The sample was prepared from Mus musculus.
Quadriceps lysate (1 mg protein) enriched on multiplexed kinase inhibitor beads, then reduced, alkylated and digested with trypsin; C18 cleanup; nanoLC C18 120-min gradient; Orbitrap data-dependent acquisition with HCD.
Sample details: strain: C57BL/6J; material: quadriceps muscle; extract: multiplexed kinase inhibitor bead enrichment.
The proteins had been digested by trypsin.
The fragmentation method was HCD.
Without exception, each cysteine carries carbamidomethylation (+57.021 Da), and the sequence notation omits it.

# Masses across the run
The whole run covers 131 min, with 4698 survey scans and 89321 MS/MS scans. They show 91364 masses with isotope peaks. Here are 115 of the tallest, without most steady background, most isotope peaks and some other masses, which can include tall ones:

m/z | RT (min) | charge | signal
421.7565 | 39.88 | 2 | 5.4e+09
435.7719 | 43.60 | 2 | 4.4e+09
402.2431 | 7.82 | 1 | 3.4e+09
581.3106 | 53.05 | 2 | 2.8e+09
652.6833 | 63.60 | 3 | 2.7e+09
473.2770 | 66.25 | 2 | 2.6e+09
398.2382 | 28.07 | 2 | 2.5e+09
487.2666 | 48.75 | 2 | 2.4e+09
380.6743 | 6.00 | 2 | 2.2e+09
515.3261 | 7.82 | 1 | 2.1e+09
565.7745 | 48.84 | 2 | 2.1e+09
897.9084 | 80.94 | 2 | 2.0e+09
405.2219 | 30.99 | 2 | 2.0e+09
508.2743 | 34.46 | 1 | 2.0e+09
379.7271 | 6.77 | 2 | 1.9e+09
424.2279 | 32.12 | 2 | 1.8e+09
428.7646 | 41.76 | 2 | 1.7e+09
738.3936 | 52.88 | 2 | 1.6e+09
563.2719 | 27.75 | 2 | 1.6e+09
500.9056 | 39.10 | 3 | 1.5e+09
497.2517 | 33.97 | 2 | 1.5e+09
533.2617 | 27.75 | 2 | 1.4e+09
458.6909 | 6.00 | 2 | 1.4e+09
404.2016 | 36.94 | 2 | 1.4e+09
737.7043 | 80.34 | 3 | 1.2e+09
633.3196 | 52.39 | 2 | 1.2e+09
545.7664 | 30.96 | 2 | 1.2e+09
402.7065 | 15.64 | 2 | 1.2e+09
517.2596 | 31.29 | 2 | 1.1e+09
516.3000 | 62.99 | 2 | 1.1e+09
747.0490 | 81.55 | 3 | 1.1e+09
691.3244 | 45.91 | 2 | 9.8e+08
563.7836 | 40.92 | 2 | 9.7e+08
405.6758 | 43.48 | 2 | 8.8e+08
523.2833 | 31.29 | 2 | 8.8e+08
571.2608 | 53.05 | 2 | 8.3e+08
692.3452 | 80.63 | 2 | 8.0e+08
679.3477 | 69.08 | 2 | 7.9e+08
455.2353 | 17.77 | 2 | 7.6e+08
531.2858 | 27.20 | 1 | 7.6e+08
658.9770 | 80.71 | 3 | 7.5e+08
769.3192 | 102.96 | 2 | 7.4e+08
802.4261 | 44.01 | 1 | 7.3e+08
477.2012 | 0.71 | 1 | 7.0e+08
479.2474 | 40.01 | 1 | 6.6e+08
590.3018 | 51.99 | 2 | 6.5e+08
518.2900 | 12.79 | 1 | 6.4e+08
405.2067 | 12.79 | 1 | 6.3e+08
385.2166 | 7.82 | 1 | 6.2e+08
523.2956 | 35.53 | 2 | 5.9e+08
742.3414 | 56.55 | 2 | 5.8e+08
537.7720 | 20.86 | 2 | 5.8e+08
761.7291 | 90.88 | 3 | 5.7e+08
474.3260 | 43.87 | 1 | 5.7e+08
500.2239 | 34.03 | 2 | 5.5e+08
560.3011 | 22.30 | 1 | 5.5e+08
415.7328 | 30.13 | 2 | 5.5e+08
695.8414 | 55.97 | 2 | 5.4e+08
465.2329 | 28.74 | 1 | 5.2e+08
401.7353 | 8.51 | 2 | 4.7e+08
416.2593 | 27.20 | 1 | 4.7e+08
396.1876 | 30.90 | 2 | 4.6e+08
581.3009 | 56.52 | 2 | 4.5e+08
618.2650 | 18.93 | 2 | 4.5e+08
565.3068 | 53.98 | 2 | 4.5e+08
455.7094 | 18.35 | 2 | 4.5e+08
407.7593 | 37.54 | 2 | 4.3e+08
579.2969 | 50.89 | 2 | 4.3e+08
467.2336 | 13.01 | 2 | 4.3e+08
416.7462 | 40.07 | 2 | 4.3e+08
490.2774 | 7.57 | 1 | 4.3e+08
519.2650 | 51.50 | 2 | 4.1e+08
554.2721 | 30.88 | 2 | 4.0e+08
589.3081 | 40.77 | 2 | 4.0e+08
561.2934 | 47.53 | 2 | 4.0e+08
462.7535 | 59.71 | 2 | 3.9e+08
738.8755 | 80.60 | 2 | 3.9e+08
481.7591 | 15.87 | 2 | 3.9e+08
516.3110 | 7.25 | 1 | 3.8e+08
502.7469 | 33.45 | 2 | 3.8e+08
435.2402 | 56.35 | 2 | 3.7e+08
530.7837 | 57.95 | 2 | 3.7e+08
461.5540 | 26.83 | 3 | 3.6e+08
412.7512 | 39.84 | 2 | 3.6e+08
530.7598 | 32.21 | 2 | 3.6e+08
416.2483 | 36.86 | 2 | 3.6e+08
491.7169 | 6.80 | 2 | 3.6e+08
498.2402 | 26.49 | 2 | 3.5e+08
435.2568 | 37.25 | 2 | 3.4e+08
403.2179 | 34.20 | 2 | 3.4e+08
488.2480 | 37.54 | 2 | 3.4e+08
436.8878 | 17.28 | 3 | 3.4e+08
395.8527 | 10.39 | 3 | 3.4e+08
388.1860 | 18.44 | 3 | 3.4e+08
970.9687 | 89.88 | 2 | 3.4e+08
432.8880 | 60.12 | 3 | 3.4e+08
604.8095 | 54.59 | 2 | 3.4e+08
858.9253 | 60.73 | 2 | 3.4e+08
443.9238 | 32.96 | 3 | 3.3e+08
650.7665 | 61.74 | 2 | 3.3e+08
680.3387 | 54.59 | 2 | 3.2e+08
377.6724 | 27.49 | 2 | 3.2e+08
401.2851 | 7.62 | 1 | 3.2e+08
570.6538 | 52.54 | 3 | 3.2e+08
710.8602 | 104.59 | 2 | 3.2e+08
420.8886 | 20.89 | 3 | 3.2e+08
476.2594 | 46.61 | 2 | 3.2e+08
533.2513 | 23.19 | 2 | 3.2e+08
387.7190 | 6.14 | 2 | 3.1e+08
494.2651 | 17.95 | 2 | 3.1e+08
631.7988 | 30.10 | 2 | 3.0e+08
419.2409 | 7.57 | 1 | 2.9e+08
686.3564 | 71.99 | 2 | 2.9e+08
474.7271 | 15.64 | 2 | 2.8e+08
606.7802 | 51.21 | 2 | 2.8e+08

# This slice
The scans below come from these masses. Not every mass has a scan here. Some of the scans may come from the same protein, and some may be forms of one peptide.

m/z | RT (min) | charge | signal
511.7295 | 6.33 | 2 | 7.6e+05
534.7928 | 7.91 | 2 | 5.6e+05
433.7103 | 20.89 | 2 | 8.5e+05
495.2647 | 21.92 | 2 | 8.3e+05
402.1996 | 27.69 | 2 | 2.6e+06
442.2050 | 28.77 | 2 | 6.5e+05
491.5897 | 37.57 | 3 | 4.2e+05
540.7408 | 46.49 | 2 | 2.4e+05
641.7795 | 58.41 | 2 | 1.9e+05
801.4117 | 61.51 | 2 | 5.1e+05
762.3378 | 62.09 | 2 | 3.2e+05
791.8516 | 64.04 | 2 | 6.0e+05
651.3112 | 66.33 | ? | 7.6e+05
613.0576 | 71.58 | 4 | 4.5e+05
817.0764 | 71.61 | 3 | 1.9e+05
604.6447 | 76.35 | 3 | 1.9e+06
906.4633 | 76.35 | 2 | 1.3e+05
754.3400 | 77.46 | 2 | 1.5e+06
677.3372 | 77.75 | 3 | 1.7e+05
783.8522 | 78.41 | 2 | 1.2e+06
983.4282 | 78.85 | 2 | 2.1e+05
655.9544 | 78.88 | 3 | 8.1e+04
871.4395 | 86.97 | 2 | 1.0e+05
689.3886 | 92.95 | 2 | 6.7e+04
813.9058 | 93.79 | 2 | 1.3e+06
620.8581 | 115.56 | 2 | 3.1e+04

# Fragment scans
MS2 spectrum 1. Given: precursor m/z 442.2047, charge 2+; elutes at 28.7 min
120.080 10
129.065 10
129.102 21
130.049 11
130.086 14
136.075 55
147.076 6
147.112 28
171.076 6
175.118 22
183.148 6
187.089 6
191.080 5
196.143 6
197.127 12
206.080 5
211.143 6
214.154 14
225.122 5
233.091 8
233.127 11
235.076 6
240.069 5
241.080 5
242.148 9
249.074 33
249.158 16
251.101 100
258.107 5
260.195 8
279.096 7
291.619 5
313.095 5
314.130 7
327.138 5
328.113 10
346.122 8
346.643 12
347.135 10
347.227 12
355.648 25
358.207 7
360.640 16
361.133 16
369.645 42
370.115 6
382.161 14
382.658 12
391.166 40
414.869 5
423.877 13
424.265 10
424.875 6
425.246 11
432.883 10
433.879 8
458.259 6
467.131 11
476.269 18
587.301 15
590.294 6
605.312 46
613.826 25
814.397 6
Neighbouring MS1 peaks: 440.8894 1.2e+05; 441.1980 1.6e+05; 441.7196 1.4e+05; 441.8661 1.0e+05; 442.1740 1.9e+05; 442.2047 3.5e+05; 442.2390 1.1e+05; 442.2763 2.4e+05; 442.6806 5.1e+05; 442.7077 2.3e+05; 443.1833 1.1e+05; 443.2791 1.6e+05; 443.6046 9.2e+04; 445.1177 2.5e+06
Ions assigned: 129.10 -> y1-H2O+; 130.09 -> y1-NH3+; 136.08 -> imm. Y; 147.11 -> y1+; 251.10 -> a2+; 260.20 -> y2+; 279.10 -> b2+; 328.11 -> EES-H2O internal; 346.12 -> EES internal; 347.23 -> y3+; 458.26 -> y4-H2O+; 476.27 -> y4+; 587.30 -> y5-H2O+; 605.31 -> y5+
Best match: DYEESIK
Assignment confidence: firm, 99%
Source protein: Nebulin (Neb, A0A571BF46)

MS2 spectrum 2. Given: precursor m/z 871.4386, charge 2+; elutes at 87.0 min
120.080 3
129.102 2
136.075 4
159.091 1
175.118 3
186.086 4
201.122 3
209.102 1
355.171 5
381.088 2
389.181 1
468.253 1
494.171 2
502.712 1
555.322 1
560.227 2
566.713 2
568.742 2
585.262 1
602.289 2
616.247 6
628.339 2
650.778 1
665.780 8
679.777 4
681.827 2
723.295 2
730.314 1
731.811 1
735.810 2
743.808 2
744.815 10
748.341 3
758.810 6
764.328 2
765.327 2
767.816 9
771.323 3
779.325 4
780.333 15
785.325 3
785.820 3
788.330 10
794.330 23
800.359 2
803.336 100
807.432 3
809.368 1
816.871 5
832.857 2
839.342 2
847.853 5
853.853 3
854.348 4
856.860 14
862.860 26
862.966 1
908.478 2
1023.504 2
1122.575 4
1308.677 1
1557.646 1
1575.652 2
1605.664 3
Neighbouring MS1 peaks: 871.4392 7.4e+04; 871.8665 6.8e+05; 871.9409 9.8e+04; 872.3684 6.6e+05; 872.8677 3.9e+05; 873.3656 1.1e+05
Ions assigned: 120.08 -> imm. F; 186.09 -> b2+; 355.17 -> y3+; 468.25 -> y4+; 602.29 -> b6-H2O+; 807.43 -> y7+; 908.48 -> y8+; 1023.50 -> y9+; 1122.58 -> y10+; 1308.68 -> y12+
Best match: ANFTSVVDTPEIIHAQ
Assignment confidence: good, 90%
Source protein: Nebulin (Neb, A0A571BF46)

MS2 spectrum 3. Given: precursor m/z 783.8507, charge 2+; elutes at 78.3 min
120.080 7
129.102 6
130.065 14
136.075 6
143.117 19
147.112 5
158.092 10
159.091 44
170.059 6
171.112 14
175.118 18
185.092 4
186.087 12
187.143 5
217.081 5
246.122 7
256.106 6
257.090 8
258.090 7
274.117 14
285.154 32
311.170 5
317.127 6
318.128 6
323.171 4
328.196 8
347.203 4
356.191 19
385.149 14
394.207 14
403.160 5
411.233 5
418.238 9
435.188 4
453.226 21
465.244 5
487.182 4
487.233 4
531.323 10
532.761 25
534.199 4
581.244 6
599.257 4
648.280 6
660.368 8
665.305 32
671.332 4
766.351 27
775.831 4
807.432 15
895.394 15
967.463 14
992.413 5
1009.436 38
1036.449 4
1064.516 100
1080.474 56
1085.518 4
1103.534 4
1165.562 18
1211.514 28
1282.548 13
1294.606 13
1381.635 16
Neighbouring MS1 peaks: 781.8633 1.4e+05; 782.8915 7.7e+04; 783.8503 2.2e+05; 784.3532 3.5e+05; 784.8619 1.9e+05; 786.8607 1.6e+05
Ions assigned: 120.08 -> imm. F; 143.12 -> a2+; 158.09 -> y1-NH3+; 171.11 -> b2+; 175.12 -> y1+; 186.09 -> NA internal; 285.15 -> b3+; 317.13 -> NAM internal; 328.20 -> a4+; 356.19 -> b4+; 453.23 -> y3+; 487.23 -> b5+; 648.28 -> y5-NH3+; 665.31 -> y5+; 766.35 -> y6+; 895.39 -> y7+; 992.41 -> y8-NH3+; 1009.44 -> y8+; 1080.47 -> y9+; 1211.51 -> y10+; 1282.55 -> y11+
Best match: GLNAMANETPDFMR
Assignment confidence: firm, 99%
Source protein: Nebulin (Neb, A0A571BF46)
Likely also present: WSETPCFEIATAR/2 at m/z 784.36, with 274.12 -> b2+; 347.20 -> y3+; 403.16 -> b3+; 418.24 -> y4+; 531.32 -> y5+; 660.37 -> y6+; 807.43 -> y7+; 967.46 -> y8+; 1064.52 -> y9+; 1165.56 -> y10+; 1294.61 -> y11+; 1381.64 -> y12+

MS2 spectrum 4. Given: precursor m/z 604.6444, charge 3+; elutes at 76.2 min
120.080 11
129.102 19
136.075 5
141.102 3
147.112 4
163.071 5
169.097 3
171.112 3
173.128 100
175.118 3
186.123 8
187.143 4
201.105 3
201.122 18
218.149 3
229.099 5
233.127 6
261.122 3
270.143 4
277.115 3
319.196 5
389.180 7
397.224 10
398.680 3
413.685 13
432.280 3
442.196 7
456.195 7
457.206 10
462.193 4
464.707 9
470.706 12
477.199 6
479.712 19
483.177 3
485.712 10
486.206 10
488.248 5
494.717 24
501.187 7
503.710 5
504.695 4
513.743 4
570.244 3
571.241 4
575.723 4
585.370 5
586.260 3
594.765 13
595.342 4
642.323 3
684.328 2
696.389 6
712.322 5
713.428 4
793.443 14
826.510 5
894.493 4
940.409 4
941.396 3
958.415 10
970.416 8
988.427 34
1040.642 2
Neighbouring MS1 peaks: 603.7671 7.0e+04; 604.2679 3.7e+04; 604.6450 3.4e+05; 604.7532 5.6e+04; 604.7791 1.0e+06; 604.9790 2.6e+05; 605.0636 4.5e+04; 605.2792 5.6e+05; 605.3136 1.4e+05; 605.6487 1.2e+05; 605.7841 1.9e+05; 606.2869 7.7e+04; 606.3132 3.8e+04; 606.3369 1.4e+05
Ions assigned: 120.08 -> imm. F; 129.10 -> y1-H2O+; 136.08 -> imm. Y; 147.11 -> y1+; 169.10 -> b2-NH3+; 186.12 -> b2+; 201.12 -> y2-NH3+; 218.15 -> y2+; 319.20 -> y3+; 397.22 -> y7++; 432.28 -> y4+; 595.34 -> y5+; 642.32 -> b6+; 696.39 -> y6+; 793.44 -> y7+; 894.49 -> y8+
Best match: GKPMLDFETPTYITAK
Assignment confidence: firm, 99%
Source protein: Nebulin (Neb, A0A571BF46)

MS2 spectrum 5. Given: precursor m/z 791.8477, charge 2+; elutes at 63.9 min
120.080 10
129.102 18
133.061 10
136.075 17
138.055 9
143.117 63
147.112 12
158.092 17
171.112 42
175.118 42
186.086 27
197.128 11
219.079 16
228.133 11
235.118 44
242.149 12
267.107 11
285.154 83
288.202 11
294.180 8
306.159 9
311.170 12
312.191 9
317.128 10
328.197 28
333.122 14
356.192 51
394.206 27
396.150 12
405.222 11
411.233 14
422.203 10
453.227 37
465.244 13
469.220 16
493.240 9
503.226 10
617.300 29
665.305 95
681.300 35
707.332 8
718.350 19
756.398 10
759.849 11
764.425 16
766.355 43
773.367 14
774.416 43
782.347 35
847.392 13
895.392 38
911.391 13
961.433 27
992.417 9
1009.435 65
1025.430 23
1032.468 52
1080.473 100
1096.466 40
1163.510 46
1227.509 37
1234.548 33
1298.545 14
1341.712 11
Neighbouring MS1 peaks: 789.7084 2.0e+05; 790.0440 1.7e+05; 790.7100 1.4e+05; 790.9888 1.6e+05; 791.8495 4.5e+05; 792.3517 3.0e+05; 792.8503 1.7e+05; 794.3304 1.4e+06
Against scan 3, the neutral mass is about 15.99 Da heavier. Recurring here: scan 3's b4+, y1+, y3+, y5+, y6+, y7+, y8+ and y9+. Moved by the same mass: scan 3's b5+ to 503.23, y10+ to 1227.51, y11+ to 1298.55.
Ions assigned: 120.08 -> imm. F; 143.12 -> a2+; 158.09 -> y1-NH3+; 171.11 -> b2+; 175.12 -> y1+; 186.09 -> NA internal; 219.08 -> AM(ox) internal; 228.13 -> LN internal; 285.15 -> b3+; 306.16 -> y2+; 328.20 -> a4+; 333.12 -> NAM(ox) internal; 356.19 -> b4+; 453.23 -> y3+; 503.23 -> b5+; 665.31 -> y5+; 759.85 -> p-CH4SO++; 766.36 -> y6+; 895.39 -> y7+; 992.42 -> y8-NH3+; 1009.44 -> y8+; 1080.47 -> y9+; 1163.51 -> y10-CH4SO+; 1227.51 -> y10+; 1234.55 -> y11-CH4SO+; 1298.55 -> y11+
Best match: GLNAM(ox)ANETPDFMR
Assignment confidence: firm, 99%
Source protein: Nebulin (Neb, A0A571BF46)

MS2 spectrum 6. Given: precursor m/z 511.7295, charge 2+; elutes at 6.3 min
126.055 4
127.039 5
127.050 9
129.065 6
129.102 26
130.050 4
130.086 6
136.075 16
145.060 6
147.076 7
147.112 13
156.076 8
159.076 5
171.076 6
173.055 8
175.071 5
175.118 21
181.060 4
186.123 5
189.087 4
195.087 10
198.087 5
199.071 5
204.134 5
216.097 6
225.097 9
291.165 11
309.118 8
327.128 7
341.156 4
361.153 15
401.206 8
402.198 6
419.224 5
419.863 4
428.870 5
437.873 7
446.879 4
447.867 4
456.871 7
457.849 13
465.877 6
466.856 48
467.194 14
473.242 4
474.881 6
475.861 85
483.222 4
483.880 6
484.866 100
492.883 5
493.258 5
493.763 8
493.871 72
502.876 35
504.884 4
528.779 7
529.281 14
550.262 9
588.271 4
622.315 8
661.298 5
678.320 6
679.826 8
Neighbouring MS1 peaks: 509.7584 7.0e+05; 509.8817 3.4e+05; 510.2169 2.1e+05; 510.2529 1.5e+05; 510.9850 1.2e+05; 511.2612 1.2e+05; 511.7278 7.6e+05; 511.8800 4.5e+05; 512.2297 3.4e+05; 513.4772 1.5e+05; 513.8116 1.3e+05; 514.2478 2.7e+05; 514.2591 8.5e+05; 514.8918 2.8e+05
Ions assigned: 129.10 -> y1-H2O+; 130.09 -> y1-NH3+; 147.11 -> y1+; 186.12 -> y2-H2O+; 189.09 -> a2+; 199.07 -> b2-H2O+; 204.13 -> y2+; 291.17 -> y3+; 327.13 -> b3-H2O+; 402.20 -> y4-NH3+; 419.22 -> y4+; 550.26 -> y5+; 661.30 -> y6-NH3+; 678.32 -> y6+
Best match: ESQQMQSGK
Assignment confidence: good, 90%
Source protein: Nebulin (Neb, A0A571BF46)

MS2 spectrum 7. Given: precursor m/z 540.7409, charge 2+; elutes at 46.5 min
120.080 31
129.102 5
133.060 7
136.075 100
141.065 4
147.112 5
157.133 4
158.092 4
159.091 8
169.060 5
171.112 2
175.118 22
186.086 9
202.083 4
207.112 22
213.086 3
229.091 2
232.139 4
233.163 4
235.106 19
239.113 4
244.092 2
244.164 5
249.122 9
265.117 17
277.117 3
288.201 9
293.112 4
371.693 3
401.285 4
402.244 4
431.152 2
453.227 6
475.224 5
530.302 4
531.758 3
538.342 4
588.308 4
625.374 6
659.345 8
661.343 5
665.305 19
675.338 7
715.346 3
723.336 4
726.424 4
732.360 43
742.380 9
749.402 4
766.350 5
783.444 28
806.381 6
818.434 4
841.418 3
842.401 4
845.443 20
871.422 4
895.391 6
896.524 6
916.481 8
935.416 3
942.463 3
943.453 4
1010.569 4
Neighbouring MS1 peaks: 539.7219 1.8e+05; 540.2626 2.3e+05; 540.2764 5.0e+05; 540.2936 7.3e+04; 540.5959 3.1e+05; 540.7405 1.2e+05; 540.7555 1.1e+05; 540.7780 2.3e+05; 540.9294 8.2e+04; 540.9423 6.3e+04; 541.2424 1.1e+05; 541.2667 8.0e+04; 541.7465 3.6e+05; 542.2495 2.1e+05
Relative to scan 3, this peptide measures about 486.22 Da lighter. The peaks in common include that scan's y1+, y3+, y5+, y6+ and y7+.
Ions assigned: 120.08 -> imm. F; 158.09 -> a2+; 169.06 -> b2-NH3+; 175.12 -> y1+; 186.09 -> b2+; 453.23 -> y3+; 665.31 -> y5+; 766.35 -> y6+; 895.39 -> y7+
Best match: ANETPDFMR
Assignment confidence: firm, 99%
Source protein: Nebulin (Neb, A0A571BF46)

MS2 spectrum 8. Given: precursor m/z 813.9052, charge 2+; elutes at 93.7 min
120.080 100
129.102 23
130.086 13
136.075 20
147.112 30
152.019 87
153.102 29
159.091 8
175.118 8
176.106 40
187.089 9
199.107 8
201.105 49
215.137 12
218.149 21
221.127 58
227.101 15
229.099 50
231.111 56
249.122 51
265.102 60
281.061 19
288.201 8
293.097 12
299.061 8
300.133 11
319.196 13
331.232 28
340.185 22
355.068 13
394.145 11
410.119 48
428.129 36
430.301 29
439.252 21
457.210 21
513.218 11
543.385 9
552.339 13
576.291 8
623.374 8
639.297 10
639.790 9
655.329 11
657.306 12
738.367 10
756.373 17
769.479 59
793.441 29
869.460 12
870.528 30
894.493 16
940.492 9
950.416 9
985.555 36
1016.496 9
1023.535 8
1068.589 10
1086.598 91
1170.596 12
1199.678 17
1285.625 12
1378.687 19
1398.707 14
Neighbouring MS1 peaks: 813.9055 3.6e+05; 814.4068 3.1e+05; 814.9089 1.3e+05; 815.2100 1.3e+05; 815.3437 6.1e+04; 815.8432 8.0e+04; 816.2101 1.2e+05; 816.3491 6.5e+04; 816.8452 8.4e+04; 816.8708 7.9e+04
Relative to scan 4, this peptide measures about 185.12 Da lighter. The peaks in common include scan 4's y1+, y2+, y3+, y7+ and y8+. Shifted by that mass: that scan's b6+ to 457.21 (b4+ here).
Ions assigned: 120.08 -> imm. F; 129.10 -> y1-H2O+; 130.09 -> y1-NH3+; 136.08 -> imm. Y; 147.11 -> y1+; 201.11 -> a2+; 218.15 -> y2+; 229.10 -> b2+; 319.20 -> y3+; 457.21 -> b4+; 756.37 -> y13-H2O++; 793.44 -> y7+; 894.49 -> y8+; 1023.54 -> y9+; 1170.60 -> y10+; 1285.63 -> y11+; 1398.71 -> y12+
Best match: PMLDFETPTYITAK
Assignment confidence: firm, 99%
Source protein: Nebulin (Neb, A0A571BF46)

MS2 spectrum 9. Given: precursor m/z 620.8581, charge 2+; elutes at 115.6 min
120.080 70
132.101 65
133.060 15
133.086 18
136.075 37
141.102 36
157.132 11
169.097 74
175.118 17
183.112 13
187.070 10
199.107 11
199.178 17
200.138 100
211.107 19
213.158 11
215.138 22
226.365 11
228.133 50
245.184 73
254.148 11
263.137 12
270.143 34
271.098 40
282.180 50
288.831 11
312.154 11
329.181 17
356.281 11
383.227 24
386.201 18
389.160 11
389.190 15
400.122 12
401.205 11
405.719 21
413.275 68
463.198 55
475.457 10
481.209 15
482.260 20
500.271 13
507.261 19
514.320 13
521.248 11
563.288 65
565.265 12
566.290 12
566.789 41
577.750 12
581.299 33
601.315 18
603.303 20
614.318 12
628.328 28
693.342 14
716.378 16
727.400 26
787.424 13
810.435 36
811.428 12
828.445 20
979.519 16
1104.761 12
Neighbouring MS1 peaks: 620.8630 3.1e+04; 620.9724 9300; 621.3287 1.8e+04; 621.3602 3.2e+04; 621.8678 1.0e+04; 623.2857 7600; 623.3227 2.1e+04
Ions assigned: 132.10 -> y1+; 200.14 -> a2+; 211.11 -> b2-NH3+; 228.13 -> b2+; 245.18 -> y2+; 270.14 -> TPA internal; 282.18 -> PAL internal; 312.15 -> b3-NH3+; 329.18 -> b3+; 383.23 -> TPAL internal; 386.20 -> b4+; 401.21 -> TGLE internal; 413.28 -> y4+; 482.26 -> b5-NH3+; 514.32 -> y5+; 628.33 -> b6+; 727.40 -> b7+; 810.44 -> b8-H2O+; 828.45 -> b8+
Best match: NLTGLEVTPALL
Assignment confidence: firm, 99%
Source protein: Nebulin (Neb, A0A571BF46)

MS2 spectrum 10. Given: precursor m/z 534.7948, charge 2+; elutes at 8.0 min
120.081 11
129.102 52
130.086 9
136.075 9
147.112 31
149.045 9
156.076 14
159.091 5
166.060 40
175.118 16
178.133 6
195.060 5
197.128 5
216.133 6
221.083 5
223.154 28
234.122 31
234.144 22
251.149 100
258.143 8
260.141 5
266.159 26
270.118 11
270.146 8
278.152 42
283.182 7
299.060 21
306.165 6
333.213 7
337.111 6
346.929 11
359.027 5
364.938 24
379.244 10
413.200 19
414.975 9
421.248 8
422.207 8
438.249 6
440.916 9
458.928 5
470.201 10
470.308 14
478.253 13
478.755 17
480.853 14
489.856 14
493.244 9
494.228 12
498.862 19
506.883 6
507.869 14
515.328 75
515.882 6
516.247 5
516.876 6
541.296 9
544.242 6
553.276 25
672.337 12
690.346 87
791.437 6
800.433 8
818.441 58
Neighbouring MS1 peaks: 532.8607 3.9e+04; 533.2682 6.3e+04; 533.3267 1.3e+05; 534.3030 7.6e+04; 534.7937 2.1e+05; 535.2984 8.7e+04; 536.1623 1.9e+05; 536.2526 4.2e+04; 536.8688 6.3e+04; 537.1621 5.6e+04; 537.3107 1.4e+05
Ions assigned: 129.10 -> y1-H2O+; 130.09 -> y1-NH3+; 147.11 -> y1+; 223.15 -> a2+; 251.15 -> b2+; 260.14 -> y2-H2O+; 278.15 -> y2+; 379.24 -> b3+; 413.20 -> PVTD internal; 478.25 -> y8++; 494.23 -> y4+; 544.24 -> PVTDM internal; 672.34 -> y6-H2O+; 690.35 -> y6+; 791.44 -> b7+; 800.43 -> y7-H2O+; 818.44 -> y7+
Best match: LHKPVTDMK
Assignment confidence: firm, 99%
Source protein: Nebulin (Neb, A0A571BF46)

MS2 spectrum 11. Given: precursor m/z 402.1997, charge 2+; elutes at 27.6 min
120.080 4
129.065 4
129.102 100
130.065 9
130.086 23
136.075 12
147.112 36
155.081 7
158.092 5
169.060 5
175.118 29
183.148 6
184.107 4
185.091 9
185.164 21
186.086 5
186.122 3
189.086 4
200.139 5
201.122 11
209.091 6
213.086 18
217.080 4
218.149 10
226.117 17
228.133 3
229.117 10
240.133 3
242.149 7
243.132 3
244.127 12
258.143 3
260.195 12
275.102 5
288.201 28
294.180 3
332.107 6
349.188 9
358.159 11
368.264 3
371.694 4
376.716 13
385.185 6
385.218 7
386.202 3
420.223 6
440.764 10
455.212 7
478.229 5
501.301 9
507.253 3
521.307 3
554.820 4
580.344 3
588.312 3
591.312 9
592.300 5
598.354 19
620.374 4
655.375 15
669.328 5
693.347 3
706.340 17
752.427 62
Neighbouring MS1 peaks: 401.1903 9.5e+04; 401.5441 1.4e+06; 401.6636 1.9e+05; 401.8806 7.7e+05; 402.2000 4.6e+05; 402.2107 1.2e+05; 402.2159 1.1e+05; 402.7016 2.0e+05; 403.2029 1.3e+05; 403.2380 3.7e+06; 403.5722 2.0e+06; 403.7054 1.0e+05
Ions assigned: 129.10 -> y1-H2O+; 130.09 -> y1-NH3+; 147.11 -> y1+; 185.09 -> a2+; 200.14 -> y2-H2O+; 201.12 -> y2-NH3+; 213.09 -> b2+; 218.15 -> y2+; 349.19 -> y3+; 358.16 -> DIE internal; 455.21 -> b4+; 478.23 -> y4+; 591.31 -> y5+; 706.34 -> y6+
Best match: PDIEMAK
Assignment confidence: firm, 99%
Source protein: Nebulin (Neb, A0A571BF46)

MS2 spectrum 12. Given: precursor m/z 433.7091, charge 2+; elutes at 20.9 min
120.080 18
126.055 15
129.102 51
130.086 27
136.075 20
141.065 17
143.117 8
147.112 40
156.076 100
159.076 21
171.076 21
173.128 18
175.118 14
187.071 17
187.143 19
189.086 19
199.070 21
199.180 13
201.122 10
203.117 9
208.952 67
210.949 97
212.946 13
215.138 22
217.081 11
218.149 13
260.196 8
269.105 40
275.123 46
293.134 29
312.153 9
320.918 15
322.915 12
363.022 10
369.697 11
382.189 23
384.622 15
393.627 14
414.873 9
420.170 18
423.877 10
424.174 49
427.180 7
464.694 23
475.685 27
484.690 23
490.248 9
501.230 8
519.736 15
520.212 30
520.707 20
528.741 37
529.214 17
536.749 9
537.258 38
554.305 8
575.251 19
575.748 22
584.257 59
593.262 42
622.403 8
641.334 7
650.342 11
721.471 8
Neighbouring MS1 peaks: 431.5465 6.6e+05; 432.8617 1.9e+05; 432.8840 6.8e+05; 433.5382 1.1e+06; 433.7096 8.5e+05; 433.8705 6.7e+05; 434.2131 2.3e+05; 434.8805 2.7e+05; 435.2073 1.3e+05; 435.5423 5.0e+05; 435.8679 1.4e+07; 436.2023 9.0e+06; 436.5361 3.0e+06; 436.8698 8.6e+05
Ions assigned: 156.08 -> y1+; 189.09 -> a2+; 199.07 -> b2-H2O+; 217.08 -> b2+; 275.12 -> y2-H2O+; 293.13 -> y2+; 312.15 -> b3-H2O+; 424.17 -> y3+; 537.26 -> y4+; 650.34 -> y5+
Best match: ESLIMHH
Assignment confidence: firm, 99%
Source protein: Nebulin (Neb, A0A571BF46)

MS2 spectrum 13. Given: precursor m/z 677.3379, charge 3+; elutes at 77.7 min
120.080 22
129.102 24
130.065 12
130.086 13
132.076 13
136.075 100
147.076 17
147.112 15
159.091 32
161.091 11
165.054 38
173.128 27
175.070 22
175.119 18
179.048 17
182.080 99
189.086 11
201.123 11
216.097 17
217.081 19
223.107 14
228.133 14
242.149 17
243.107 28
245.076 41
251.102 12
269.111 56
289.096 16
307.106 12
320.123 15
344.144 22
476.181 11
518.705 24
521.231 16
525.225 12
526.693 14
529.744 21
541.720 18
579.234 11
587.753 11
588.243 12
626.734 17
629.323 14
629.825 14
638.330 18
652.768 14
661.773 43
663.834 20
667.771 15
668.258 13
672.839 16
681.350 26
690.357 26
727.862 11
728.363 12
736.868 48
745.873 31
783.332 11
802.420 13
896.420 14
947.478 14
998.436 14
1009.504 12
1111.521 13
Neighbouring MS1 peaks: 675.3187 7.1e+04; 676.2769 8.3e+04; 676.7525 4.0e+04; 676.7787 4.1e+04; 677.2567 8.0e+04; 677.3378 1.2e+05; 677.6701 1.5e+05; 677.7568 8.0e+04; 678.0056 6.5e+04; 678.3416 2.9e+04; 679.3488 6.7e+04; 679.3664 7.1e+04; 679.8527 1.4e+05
Ions assigned: 136.08 -> imm. Y; 182.08 -> y1+; 189.09 -> a2+; 217.08 -> b2+; 251.10 -> y2-H2O+; 269.11 -> y2+; 629.32 -> b11-H2O++; 629.83 -> b11-NH3++; 638.33 -> b11++; 672.84 -> b12-H2O++; 736.87 -> b13-H2O++; 745.87 -> b13++; 802.42 -> b14++; 947.48 -> b8+
Best match: ESLIMHHVLNTSQLASSY
Assignment confidence: good, 85%
Source protein: Nebulin (Neb, A0A571BF46)

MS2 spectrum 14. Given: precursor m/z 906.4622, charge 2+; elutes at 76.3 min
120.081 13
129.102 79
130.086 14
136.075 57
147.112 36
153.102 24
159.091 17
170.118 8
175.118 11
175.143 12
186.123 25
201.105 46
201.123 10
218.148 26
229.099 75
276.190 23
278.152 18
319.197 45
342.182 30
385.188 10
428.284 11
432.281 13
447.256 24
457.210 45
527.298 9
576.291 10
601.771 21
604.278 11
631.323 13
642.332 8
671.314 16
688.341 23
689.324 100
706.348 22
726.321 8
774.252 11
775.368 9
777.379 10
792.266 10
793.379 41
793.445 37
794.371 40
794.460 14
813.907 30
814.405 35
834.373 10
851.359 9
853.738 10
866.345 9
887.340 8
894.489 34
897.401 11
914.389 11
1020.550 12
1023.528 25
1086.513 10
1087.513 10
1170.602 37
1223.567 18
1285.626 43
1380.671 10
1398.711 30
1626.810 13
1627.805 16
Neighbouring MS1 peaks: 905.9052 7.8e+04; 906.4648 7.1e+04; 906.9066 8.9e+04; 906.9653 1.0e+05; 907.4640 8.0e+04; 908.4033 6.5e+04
Same neutral mass as scan 4, in a different charge state and at about the same time. Shared peaks include that scan's b2+, b6+, y1+, y2+, y3+, y4+, y7+ and y8+.
Ions assigned: 120.08 -> imm. F; 129.10 -> y1-H2O+; 130.09 -> y1-NH3+; 136.08 -> imm. Y; 147.11 -> y1+; 186.12 -> b2+; 201.12 -> y2-NH3+; 218.15 -> y2+; 319.20 -> y3+; 342.18 -> PML internal; 432.28 -> y4+; 457.21 -> PMLD internal; 527.30 -> b5+; 604.28 -> PMLDF internal; 642.33 -> b6+; 793.45 -> y7+; 813.91 -> y14++; 814.41 -> y14++ 13C; 894.49 -> y8+; 1023.53 -> y9+; 1170.60 -> y10+; 1285.63 -> y11+; 1398.71 -> y12+; 1626.81 -> y14+; 1627.81 -> y14+ 13C
Best match: GKPMLDFETPTYITAK
Assignment confidence: firm, 99%
Source protein: Nebulin (Neb, A0A571BF46)

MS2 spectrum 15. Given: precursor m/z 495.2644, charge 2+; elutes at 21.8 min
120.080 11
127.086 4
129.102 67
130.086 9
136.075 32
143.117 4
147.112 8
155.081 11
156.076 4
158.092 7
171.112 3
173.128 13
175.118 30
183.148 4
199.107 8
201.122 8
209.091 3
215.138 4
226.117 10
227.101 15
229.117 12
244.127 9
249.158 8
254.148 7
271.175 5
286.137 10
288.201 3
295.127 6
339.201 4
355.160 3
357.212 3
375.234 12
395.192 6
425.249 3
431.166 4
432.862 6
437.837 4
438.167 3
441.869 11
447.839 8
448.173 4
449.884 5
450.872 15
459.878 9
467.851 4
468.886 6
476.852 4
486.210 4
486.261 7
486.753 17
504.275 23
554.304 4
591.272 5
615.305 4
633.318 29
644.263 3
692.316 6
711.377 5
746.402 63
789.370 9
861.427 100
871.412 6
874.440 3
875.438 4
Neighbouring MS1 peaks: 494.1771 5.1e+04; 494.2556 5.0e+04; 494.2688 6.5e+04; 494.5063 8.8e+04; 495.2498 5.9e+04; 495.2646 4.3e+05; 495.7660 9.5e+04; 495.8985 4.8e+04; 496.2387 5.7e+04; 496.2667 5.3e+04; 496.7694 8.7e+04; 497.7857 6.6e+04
Ions assigned: 158.09 -> y1-NH3+; 173.13 -> SI-CO internal; 175.12 -> y1+; 201.12 -> SI internal; 226.12 -> b2-H2O+; 227.10 -> b2-NH3+; 229.12 -> DL internal; 244.13 -> b2+; 271.18 -> y2-NH3+; 288.20 -> y2+; 339.20 -> b3-H2O+; 357.21 -> b3+; 375.23 -> y3+; 486.75 -> p-NH3++; 504.28 -> y4+; 633.32 -> y5+; 746.40 -> y6+; 861.43 -> y7+
Best match: KDLEESIR
Assignment confidence: firm, 99%
Source protein: Nebulin (Neb, A0A571BF46)

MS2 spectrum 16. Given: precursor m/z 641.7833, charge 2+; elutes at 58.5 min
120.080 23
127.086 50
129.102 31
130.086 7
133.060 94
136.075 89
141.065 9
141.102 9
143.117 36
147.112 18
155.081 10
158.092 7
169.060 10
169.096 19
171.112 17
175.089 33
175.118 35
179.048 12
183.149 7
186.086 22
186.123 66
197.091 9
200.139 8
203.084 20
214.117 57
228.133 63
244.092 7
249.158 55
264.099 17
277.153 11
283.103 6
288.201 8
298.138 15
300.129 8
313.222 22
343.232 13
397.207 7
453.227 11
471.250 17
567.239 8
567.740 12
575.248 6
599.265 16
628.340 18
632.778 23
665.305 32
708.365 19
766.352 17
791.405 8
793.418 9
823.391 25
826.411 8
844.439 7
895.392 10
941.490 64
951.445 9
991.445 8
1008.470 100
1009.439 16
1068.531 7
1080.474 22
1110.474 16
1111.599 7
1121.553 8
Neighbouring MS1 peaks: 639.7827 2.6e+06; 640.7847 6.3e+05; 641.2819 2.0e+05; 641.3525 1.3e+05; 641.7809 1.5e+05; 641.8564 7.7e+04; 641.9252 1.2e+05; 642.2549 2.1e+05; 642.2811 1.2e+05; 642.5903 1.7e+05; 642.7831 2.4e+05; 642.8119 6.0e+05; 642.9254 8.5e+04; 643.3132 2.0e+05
Against scan 7, the neutral mass is about 202.08 Da heavier. Recurring here: scan 7's y1+, y3+, y5+, y6+ and y7+.
Ions assigned: 120.08 -> imm. F; 158.09 -> y1-NH3+; 175.09 -> a2+; 175.12 -> y1+; 203.08 -> b2+; 453.23 -> y3+; 632.78 -> p-H2O++; 665.31 -> y5+; 766.35 -> y6+; 895.39 -> y7+; 1009.44 -> y8+; 1080.47 -> y9+
Best match: AMANETPDFMR
Assignment confidence: good, 90%
Source protein: Nebulin (Neb, A0A571BF46)

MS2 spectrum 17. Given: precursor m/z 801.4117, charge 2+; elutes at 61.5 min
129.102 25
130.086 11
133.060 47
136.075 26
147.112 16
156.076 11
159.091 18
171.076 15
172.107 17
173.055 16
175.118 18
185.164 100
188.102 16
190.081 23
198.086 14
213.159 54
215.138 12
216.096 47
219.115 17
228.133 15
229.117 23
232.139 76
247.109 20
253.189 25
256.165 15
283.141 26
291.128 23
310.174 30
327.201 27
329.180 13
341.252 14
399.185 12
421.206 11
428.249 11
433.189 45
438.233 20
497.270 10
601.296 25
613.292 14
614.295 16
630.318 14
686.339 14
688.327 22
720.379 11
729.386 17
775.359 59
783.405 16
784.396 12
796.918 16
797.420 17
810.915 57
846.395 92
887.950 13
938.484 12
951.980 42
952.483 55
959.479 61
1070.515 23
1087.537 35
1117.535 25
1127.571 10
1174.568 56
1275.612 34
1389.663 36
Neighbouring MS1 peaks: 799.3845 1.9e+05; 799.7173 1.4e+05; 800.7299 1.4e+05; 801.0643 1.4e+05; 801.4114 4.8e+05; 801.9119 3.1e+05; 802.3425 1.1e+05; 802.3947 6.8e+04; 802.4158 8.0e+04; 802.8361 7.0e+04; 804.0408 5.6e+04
Ions assigned: 129.10 -> y1-H2O+; 130.09 -> y1-NH3+; 136.08 -> imm. Y; 147.11 -> y1+; 185.16 -> a2+; 188.10 -> NT-CO internal; 198.09 -> NT-H2O internal; 213.16 -> b2+; 216.10 -> NT internal; 228.13 -> LN internal; 310.17 -> y2+; 327.20 -> b3+; 329.18 -> LNT internal; 421.21 -> y3-NH3+; 428.25 -> b4+; 438.23 -> y3+; 497.27 -> b5-H2O+; 601.30 -> y4+; 688.33 -> y5+; 775.36 -> y6+; 846.40 -> y7+; 959.48 -> y8+; 1070.52 -> y9-NH3+; 1087.54 -> y9+; 1174.57 -> y10+; 1275.61 -> y11+; 1389.66 -> y12+
Best match: VLNTSQLASSYQYK
Assignment confidence: firm, 99%
Source protein: Nebulin (Neb, A0A571BF46)

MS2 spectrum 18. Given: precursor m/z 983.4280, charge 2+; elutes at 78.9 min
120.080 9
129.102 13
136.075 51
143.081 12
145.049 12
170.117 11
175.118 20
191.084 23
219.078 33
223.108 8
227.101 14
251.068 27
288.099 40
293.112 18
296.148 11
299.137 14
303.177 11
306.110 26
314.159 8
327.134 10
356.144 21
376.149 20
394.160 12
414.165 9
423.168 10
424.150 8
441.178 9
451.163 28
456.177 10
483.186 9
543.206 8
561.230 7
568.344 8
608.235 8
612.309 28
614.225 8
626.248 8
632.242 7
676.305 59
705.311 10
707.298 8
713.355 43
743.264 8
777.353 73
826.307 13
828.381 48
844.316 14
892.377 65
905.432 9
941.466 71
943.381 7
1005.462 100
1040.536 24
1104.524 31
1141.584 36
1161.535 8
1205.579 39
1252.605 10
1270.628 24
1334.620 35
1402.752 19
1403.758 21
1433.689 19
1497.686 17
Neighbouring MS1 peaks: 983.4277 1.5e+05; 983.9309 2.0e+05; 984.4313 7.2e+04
Ions assigned: 136.08 -> imm. Y; 175.12 -> y1+; 191.08 -> a2+; 219.08 -> b2+; 227.10 -> PE internal; 288.10 -> b3-H2O+; 293.11 -> YE internal; 299.14 -> YY-CO internal; 303.18 -> y2+; 306.11 -> b3+; 327.13 -> YY internal; 376.15 -> YET-H2O internal; 394.16 -> YET internal; 414.17 -> SYY internal; 451.16 -> b4-H2O+; 456.18 -> YYE internal; 543.21 -> SYYE internal; 612.31 -> y5-CH4SO+; 614.23 -> b5-H2O+; 632.24 -> b5+; 676.31 -> y5+; 713.36 -> y6-CH4SO+; 743.26 -> b6-H2O+; 777.35 -> y6+; 828.38 -> y7-CH4SO+; 844.32 -> b7-H2O+; 892.38 -> y7+; 941.47 -> y8-CH4SO+; 943.38 -> b8-H2O+; 1005.46 -> y8+; 1040.54 -> y9-CH4SO+; 1104.52 -> y9+; 1141.58 -> y10-CH4SO+; 1205.58 -> y10+; 1270.63 -> y11-CH4SO+; 1334.62 -> y11+; 1433.69 -> y12-CH4SO+; 1497.69 -> y12+
Best match: SMSYYETVLDTPEM(ox)QR
Assignment confidence: firm, 99%
Source protein: Nebulin (Neb, A0A571BF46)

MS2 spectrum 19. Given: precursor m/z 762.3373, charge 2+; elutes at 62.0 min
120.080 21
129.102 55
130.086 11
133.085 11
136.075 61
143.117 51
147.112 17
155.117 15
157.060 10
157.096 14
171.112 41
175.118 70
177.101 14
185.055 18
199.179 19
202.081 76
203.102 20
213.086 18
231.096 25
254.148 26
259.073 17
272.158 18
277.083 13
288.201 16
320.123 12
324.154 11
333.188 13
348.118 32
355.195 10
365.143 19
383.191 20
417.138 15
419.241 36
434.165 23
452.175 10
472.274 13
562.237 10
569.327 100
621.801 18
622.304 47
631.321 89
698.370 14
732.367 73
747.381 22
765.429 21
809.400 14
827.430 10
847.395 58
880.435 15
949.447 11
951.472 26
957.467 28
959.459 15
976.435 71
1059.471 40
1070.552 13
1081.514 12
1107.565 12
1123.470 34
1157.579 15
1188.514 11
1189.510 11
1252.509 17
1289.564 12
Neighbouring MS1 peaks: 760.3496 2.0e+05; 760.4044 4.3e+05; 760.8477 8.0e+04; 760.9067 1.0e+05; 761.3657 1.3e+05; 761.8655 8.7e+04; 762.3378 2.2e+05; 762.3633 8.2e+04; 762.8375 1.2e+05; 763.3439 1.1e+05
Ions assigned: 143.12 -> a2+; 171.11 -> b2+; 175.12 -> y1+; 254.15 -> b3-H2O+; 272.16 -> b3+; 288.20 -> y2+; 383.19 -> b4-H2O+; 419.24 -> y3+; 562.24 -> y9++; 631.32 -> y5+; 732.37 -> y6+; 847.40 -> y7+; 976.44 -> y8+; 1059.47 -> y9-CH4SO+; 1123.47 -> y9+; 1188.51 -> y10-CH4SO+; 1189.51 -> y10-CH4SO+ 13C; 1252.51 -> y10+; 1289.56 -> y11-CH4SO+
Best match: GLTEM(ox)EDTPDMLR
Assignment confidence: firm, 99%
Source protein: Nebulin (Neb, A0A571BF46)
Likely also present: SNYSIMQEPPEVK/2 at m/z 761.36, with 147.11 -> y1+; 202.08 -> b2+; 365.14 -> b3+; 452.18 -> b4+; 472.27 -> y4+; 569.33 -> y5+; 698.37 -> y6+; 957.47 -> y8+; 1070.55 -> y9+; 1157.58 -> y10+

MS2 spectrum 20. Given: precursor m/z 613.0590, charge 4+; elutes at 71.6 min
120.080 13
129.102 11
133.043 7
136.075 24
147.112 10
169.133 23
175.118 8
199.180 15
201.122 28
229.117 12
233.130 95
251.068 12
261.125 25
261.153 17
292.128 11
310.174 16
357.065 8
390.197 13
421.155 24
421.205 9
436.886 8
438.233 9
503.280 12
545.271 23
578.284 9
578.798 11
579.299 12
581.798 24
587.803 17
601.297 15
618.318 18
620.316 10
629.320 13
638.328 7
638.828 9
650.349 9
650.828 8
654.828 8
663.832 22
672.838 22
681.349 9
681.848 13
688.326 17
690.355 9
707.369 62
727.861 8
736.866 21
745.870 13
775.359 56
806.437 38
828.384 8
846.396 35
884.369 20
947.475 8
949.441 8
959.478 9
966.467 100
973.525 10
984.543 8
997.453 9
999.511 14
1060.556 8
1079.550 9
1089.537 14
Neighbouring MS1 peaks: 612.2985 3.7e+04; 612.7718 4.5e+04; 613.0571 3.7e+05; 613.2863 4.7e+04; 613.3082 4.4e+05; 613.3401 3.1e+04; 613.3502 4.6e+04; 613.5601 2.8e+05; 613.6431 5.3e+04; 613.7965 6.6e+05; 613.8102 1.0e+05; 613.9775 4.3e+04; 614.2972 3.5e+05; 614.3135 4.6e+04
Relative to scan 13, this peptide measures about 419.22 Da heavier. Recurring here: scan 13's b8+, b11++ and b13++. Moved by the same mass: scan 13's y1+ to 601.30 (y4+ here), y2+ to 688.33 (y5+ here).
Ions assigned: 129.10 -> y1-H2O+; 136.08 -> imm. Y; 147.11 -> y1+; 310.17 -> y2+; 421.21 -> y3-NH3+; 438.23 -> y3+; 578.80 -> b10-H2O++; 579.30 -> b10-H2O++ 13C; 587.80 -> b10++; 601.30 -> y4+; 629.32 -> b11-H2O++; 638.33 -> b11++; 638.83 -> b11++ 13C; 672.84 -> b12-H2O++; 681.85 -> b12++; 688.33 -> y5+; 736.87 -> b13-H2O++; 745.87 -> b13++; 775.36 -> y6+; 828.38 -> y7-H2O+; 846.40 -> y7+; 947.48 -> b8+; 959.48 -> y8+; 1060.56 -> b9+
Best match: ESLIMHHVLNTSQLASSYQYK
Assignment confidence: firm, 99%
Source protein: Nebulin (Neb, A0A571BF46)

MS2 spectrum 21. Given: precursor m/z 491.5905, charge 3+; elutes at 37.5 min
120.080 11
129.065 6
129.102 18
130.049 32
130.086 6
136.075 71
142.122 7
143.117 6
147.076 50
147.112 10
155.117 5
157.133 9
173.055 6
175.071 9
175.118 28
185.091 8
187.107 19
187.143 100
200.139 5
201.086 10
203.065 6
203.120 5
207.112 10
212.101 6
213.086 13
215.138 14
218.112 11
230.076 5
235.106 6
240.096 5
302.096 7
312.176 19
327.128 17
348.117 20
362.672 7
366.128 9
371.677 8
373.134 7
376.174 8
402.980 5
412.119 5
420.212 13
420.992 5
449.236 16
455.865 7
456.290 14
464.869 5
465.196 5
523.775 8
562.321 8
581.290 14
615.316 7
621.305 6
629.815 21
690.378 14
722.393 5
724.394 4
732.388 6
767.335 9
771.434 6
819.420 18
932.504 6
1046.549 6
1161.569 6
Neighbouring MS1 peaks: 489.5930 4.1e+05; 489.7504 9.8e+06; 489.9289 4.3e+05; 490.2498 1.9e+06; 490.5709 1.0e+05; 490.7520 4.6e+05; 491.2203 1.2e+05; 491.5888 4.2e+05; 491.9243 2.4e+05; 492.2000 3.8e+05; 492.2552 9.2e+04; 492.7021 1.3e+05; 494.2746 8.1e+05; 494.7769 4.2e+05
Ions assigned: 175.12 -> y1+; 187.14 -> a2+; 215.14 -> b2+; 312.18 -> y2+; 327.13 -> PDN internal; 420.21 -> y10+++; 449.24 -> y3+; 523.78 -> y8++; 562.32 -> y4+; 581.29 -> b10++; 621.31 -> y10-NH3++; 629.82 -> y10++; 690.38 -> y5+; 819.42 -> y6+; 932.50 -> y7+; 1046.55 -> y8+
Best match: TIPDNLEQLHHR
Assignment confidence: firm, 99%
Source protein: Nebulin (Neb, A0A571BF46)

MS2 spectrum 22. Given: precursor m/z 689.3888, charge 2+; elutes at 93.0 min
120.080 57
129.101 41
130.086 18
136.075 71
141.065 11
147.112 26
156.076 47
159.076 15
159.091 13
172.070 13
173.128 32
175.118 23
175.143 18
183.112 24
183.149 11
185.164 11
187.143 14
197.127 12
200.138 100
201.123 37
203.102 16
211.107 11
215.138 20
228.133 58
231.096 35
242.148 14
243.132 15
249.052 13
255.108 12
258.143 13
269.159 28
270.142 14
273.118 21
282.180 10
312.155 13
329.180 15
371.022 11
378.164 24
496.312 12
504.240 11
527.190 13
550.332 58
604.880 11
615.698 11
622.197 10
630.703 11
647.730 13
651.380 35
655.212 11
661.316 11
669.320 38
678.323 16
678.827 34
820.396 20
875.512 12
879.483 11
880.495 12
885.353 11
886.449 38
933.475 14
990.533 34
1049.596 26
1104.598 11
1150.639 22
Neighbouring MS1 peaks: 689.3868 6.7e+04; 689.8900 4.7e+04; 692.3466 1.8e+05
Compared with scan 9, this peptide measures about 137.06 Da heavier. Recurring here: that scan's b2+ and b3+. Shifted by that mass: that scan's y1+ to 269.16 (y2+ here), y4+ to 550.33 (y5+ here), y5+ to 651.38 (y6+ here).
Ions assigned: 156.08 -> y1+; 200.14 -> a2+; 211.11 -> b2-NH3+; 228.13 -> b2+; 269.16 -> y2+; 270.14 -> TPA internal; 282.18 -> PAL internal; 312.16 -> b3-NH3+; 329.18 -> b3+; 550.33 -> y5+; 651.38 -> y6+; 879.48 -> y8+; 880.50 -> y8+ 13C; 1049.60 -> y10+; 1150.64 -> y11+
Best match: NLTGLEVTPALLH
Assignment confidence: firm, 99%
Source protein: Nebulin (Neb, A0A571BF46)

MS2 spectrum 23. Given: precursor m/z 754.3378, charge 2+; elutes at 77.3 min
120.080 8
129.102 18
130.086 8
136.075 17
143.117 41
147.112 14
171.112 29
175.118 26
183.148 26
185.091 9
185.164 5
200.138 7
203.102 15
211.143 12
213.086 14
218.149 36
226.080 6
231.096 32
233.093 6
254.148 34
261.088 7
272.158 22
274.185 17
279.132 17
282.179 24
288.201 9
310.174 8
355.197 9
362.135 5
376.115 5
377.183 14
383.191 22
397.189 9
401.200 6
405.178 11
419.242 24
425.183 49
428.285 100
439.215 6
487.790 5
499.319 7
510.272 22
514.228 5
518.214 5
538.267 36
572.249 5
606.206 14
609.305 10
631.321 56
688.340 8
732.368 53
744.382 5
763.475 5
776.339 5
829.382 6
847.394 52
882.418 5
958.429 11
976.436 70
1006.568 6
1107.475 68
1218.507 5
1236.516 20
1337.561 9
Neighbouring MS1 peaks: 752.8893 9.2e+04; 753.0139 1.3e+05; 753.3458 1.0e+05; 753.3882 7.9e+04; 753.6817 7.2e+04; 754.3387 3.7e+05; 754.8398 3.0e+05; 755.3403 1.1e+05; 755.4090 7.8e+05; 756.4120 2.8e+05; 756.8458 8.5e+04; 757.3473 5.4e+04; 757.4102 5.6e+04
Compared with scan 19, this peptide measures about 16.00 Da lighter. The peaks in common include scan 19's b3+, y1+, y2+, y3+, y5+, y6+, y7+ and y8+. Shifted by that mass: scan 19's y9+ to 1107.48, y10+ to 1236.52.
Ions assigned: 143.12 -> a2+; 171.11 -> b2+; 175.12 -> y1+; 185.09 -> PD-CO internal; 203.10 -> TE-CO internal; 213.09 -> PD internal; 231.10 -> TE internal; 233.09 -> EM-CO internal; 254.15 -> b3-H2O+; 261.09 -> EM internal; 272.16 -> b3+; 288.20 -> y2+; 362.14 -> TEM internal; 376.12 -> MED internal; 383.19 -> b4-H2O+; 401.20 -> b4+; 419.24 -> y3+; 514.23 -> b5-H2O+; 631.32 -> y5+; 732.37 -> y6+; 829.38 -> y7-H2O+; 847.39 -> y7+; 958.43 -> y8-H2O+; 976.44 -> y8+; 1107.48 -> y9+; 1218.51 -> y10-H2O+; 1236.52 -> y10+; 1337.56 -> y11+
Best match: GLTEMEDTPDMLR
Assignment confidence: firm, 99%
Source protein: Nebulin (Neb, A0A571BF46)

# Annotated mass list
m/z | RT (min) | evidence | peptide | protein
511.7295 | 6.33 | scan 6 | ESQQMQSGK | Neb
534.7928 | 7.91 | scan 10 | LHKPVTDMK | Neb
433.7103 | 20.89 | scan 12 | ESLIMHH | Neb
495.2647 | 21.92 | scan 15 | KDLEESIR | Neb
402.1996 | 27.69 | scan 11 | PDIEMAK | Neb
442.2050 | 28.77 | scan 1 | DYEESIK | Neb
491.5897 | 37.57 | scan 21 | TIPDNLEQLHHR | Neb
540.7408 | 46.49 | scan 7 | ANETPDFMR | Neb
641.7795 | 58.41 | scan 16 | AMANETPDFMR | Neb
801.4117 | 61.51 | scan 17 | VLNTSQLASSYQYK | Neb
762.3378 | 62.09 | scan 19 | GLTEM(ox)EDTPDMLR | Neb
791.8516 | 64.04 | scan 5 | GLNAM(ox)ANETPDFMR | Neb
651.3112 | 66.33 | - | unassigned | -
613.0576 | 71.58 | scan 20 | ESLIMHHVLNTSQLASSYQYK | Neb
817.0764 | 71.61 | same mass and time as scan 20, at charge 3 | ESLIMHHVLNTSQLASSYQYK | Neb
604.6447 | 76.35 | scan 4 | GKPMLDFETPTYITAK | Neb
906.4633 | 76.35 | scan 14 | GKPMLDFETPTYITAK | Neb
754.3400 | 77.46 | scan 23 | GLTEMEDTPDMLR | Neb
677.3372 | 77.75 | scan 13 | ESLIMHHVLNTSQLASSY | Neb
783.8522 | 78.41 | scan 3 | GLNAMANETPDFMR | Neb
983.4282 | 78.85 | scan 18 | SMSYYETVLDTPEM(ox)QR | Neb
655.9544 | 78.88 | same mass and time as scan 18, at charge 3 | SMSYYETVLDTPEM(ox)QR | Neb
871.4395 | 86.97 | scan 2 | ANFTSVVDTPEIIHAQ | Neb
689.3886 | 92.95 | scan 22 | NLTGLEVTPALLH | Neb
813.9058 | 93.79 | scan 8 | PMLDFETPTYITAK | Neb
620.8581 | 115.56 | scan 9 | NLTGLEVTPALL | Neb

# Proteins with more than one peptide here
- Scans 1, 2, 3, 4, 5, 6, 7, 8, 9, 10, 11, 12, 13, 14, 15, 16, 17, 18, 19, 20, 21, 22 and 23: 20 peptides of Nebulin (Neb, A0A571BF46). These scans cover residues 6502-6508, 6563-6592, 6604-6615, 6635-6659, 6664-6670, 6673-6685, 6700-6707, 6710-6722, 6747-6760, 6782-6797 and 6815-6830 of its 7488 residues.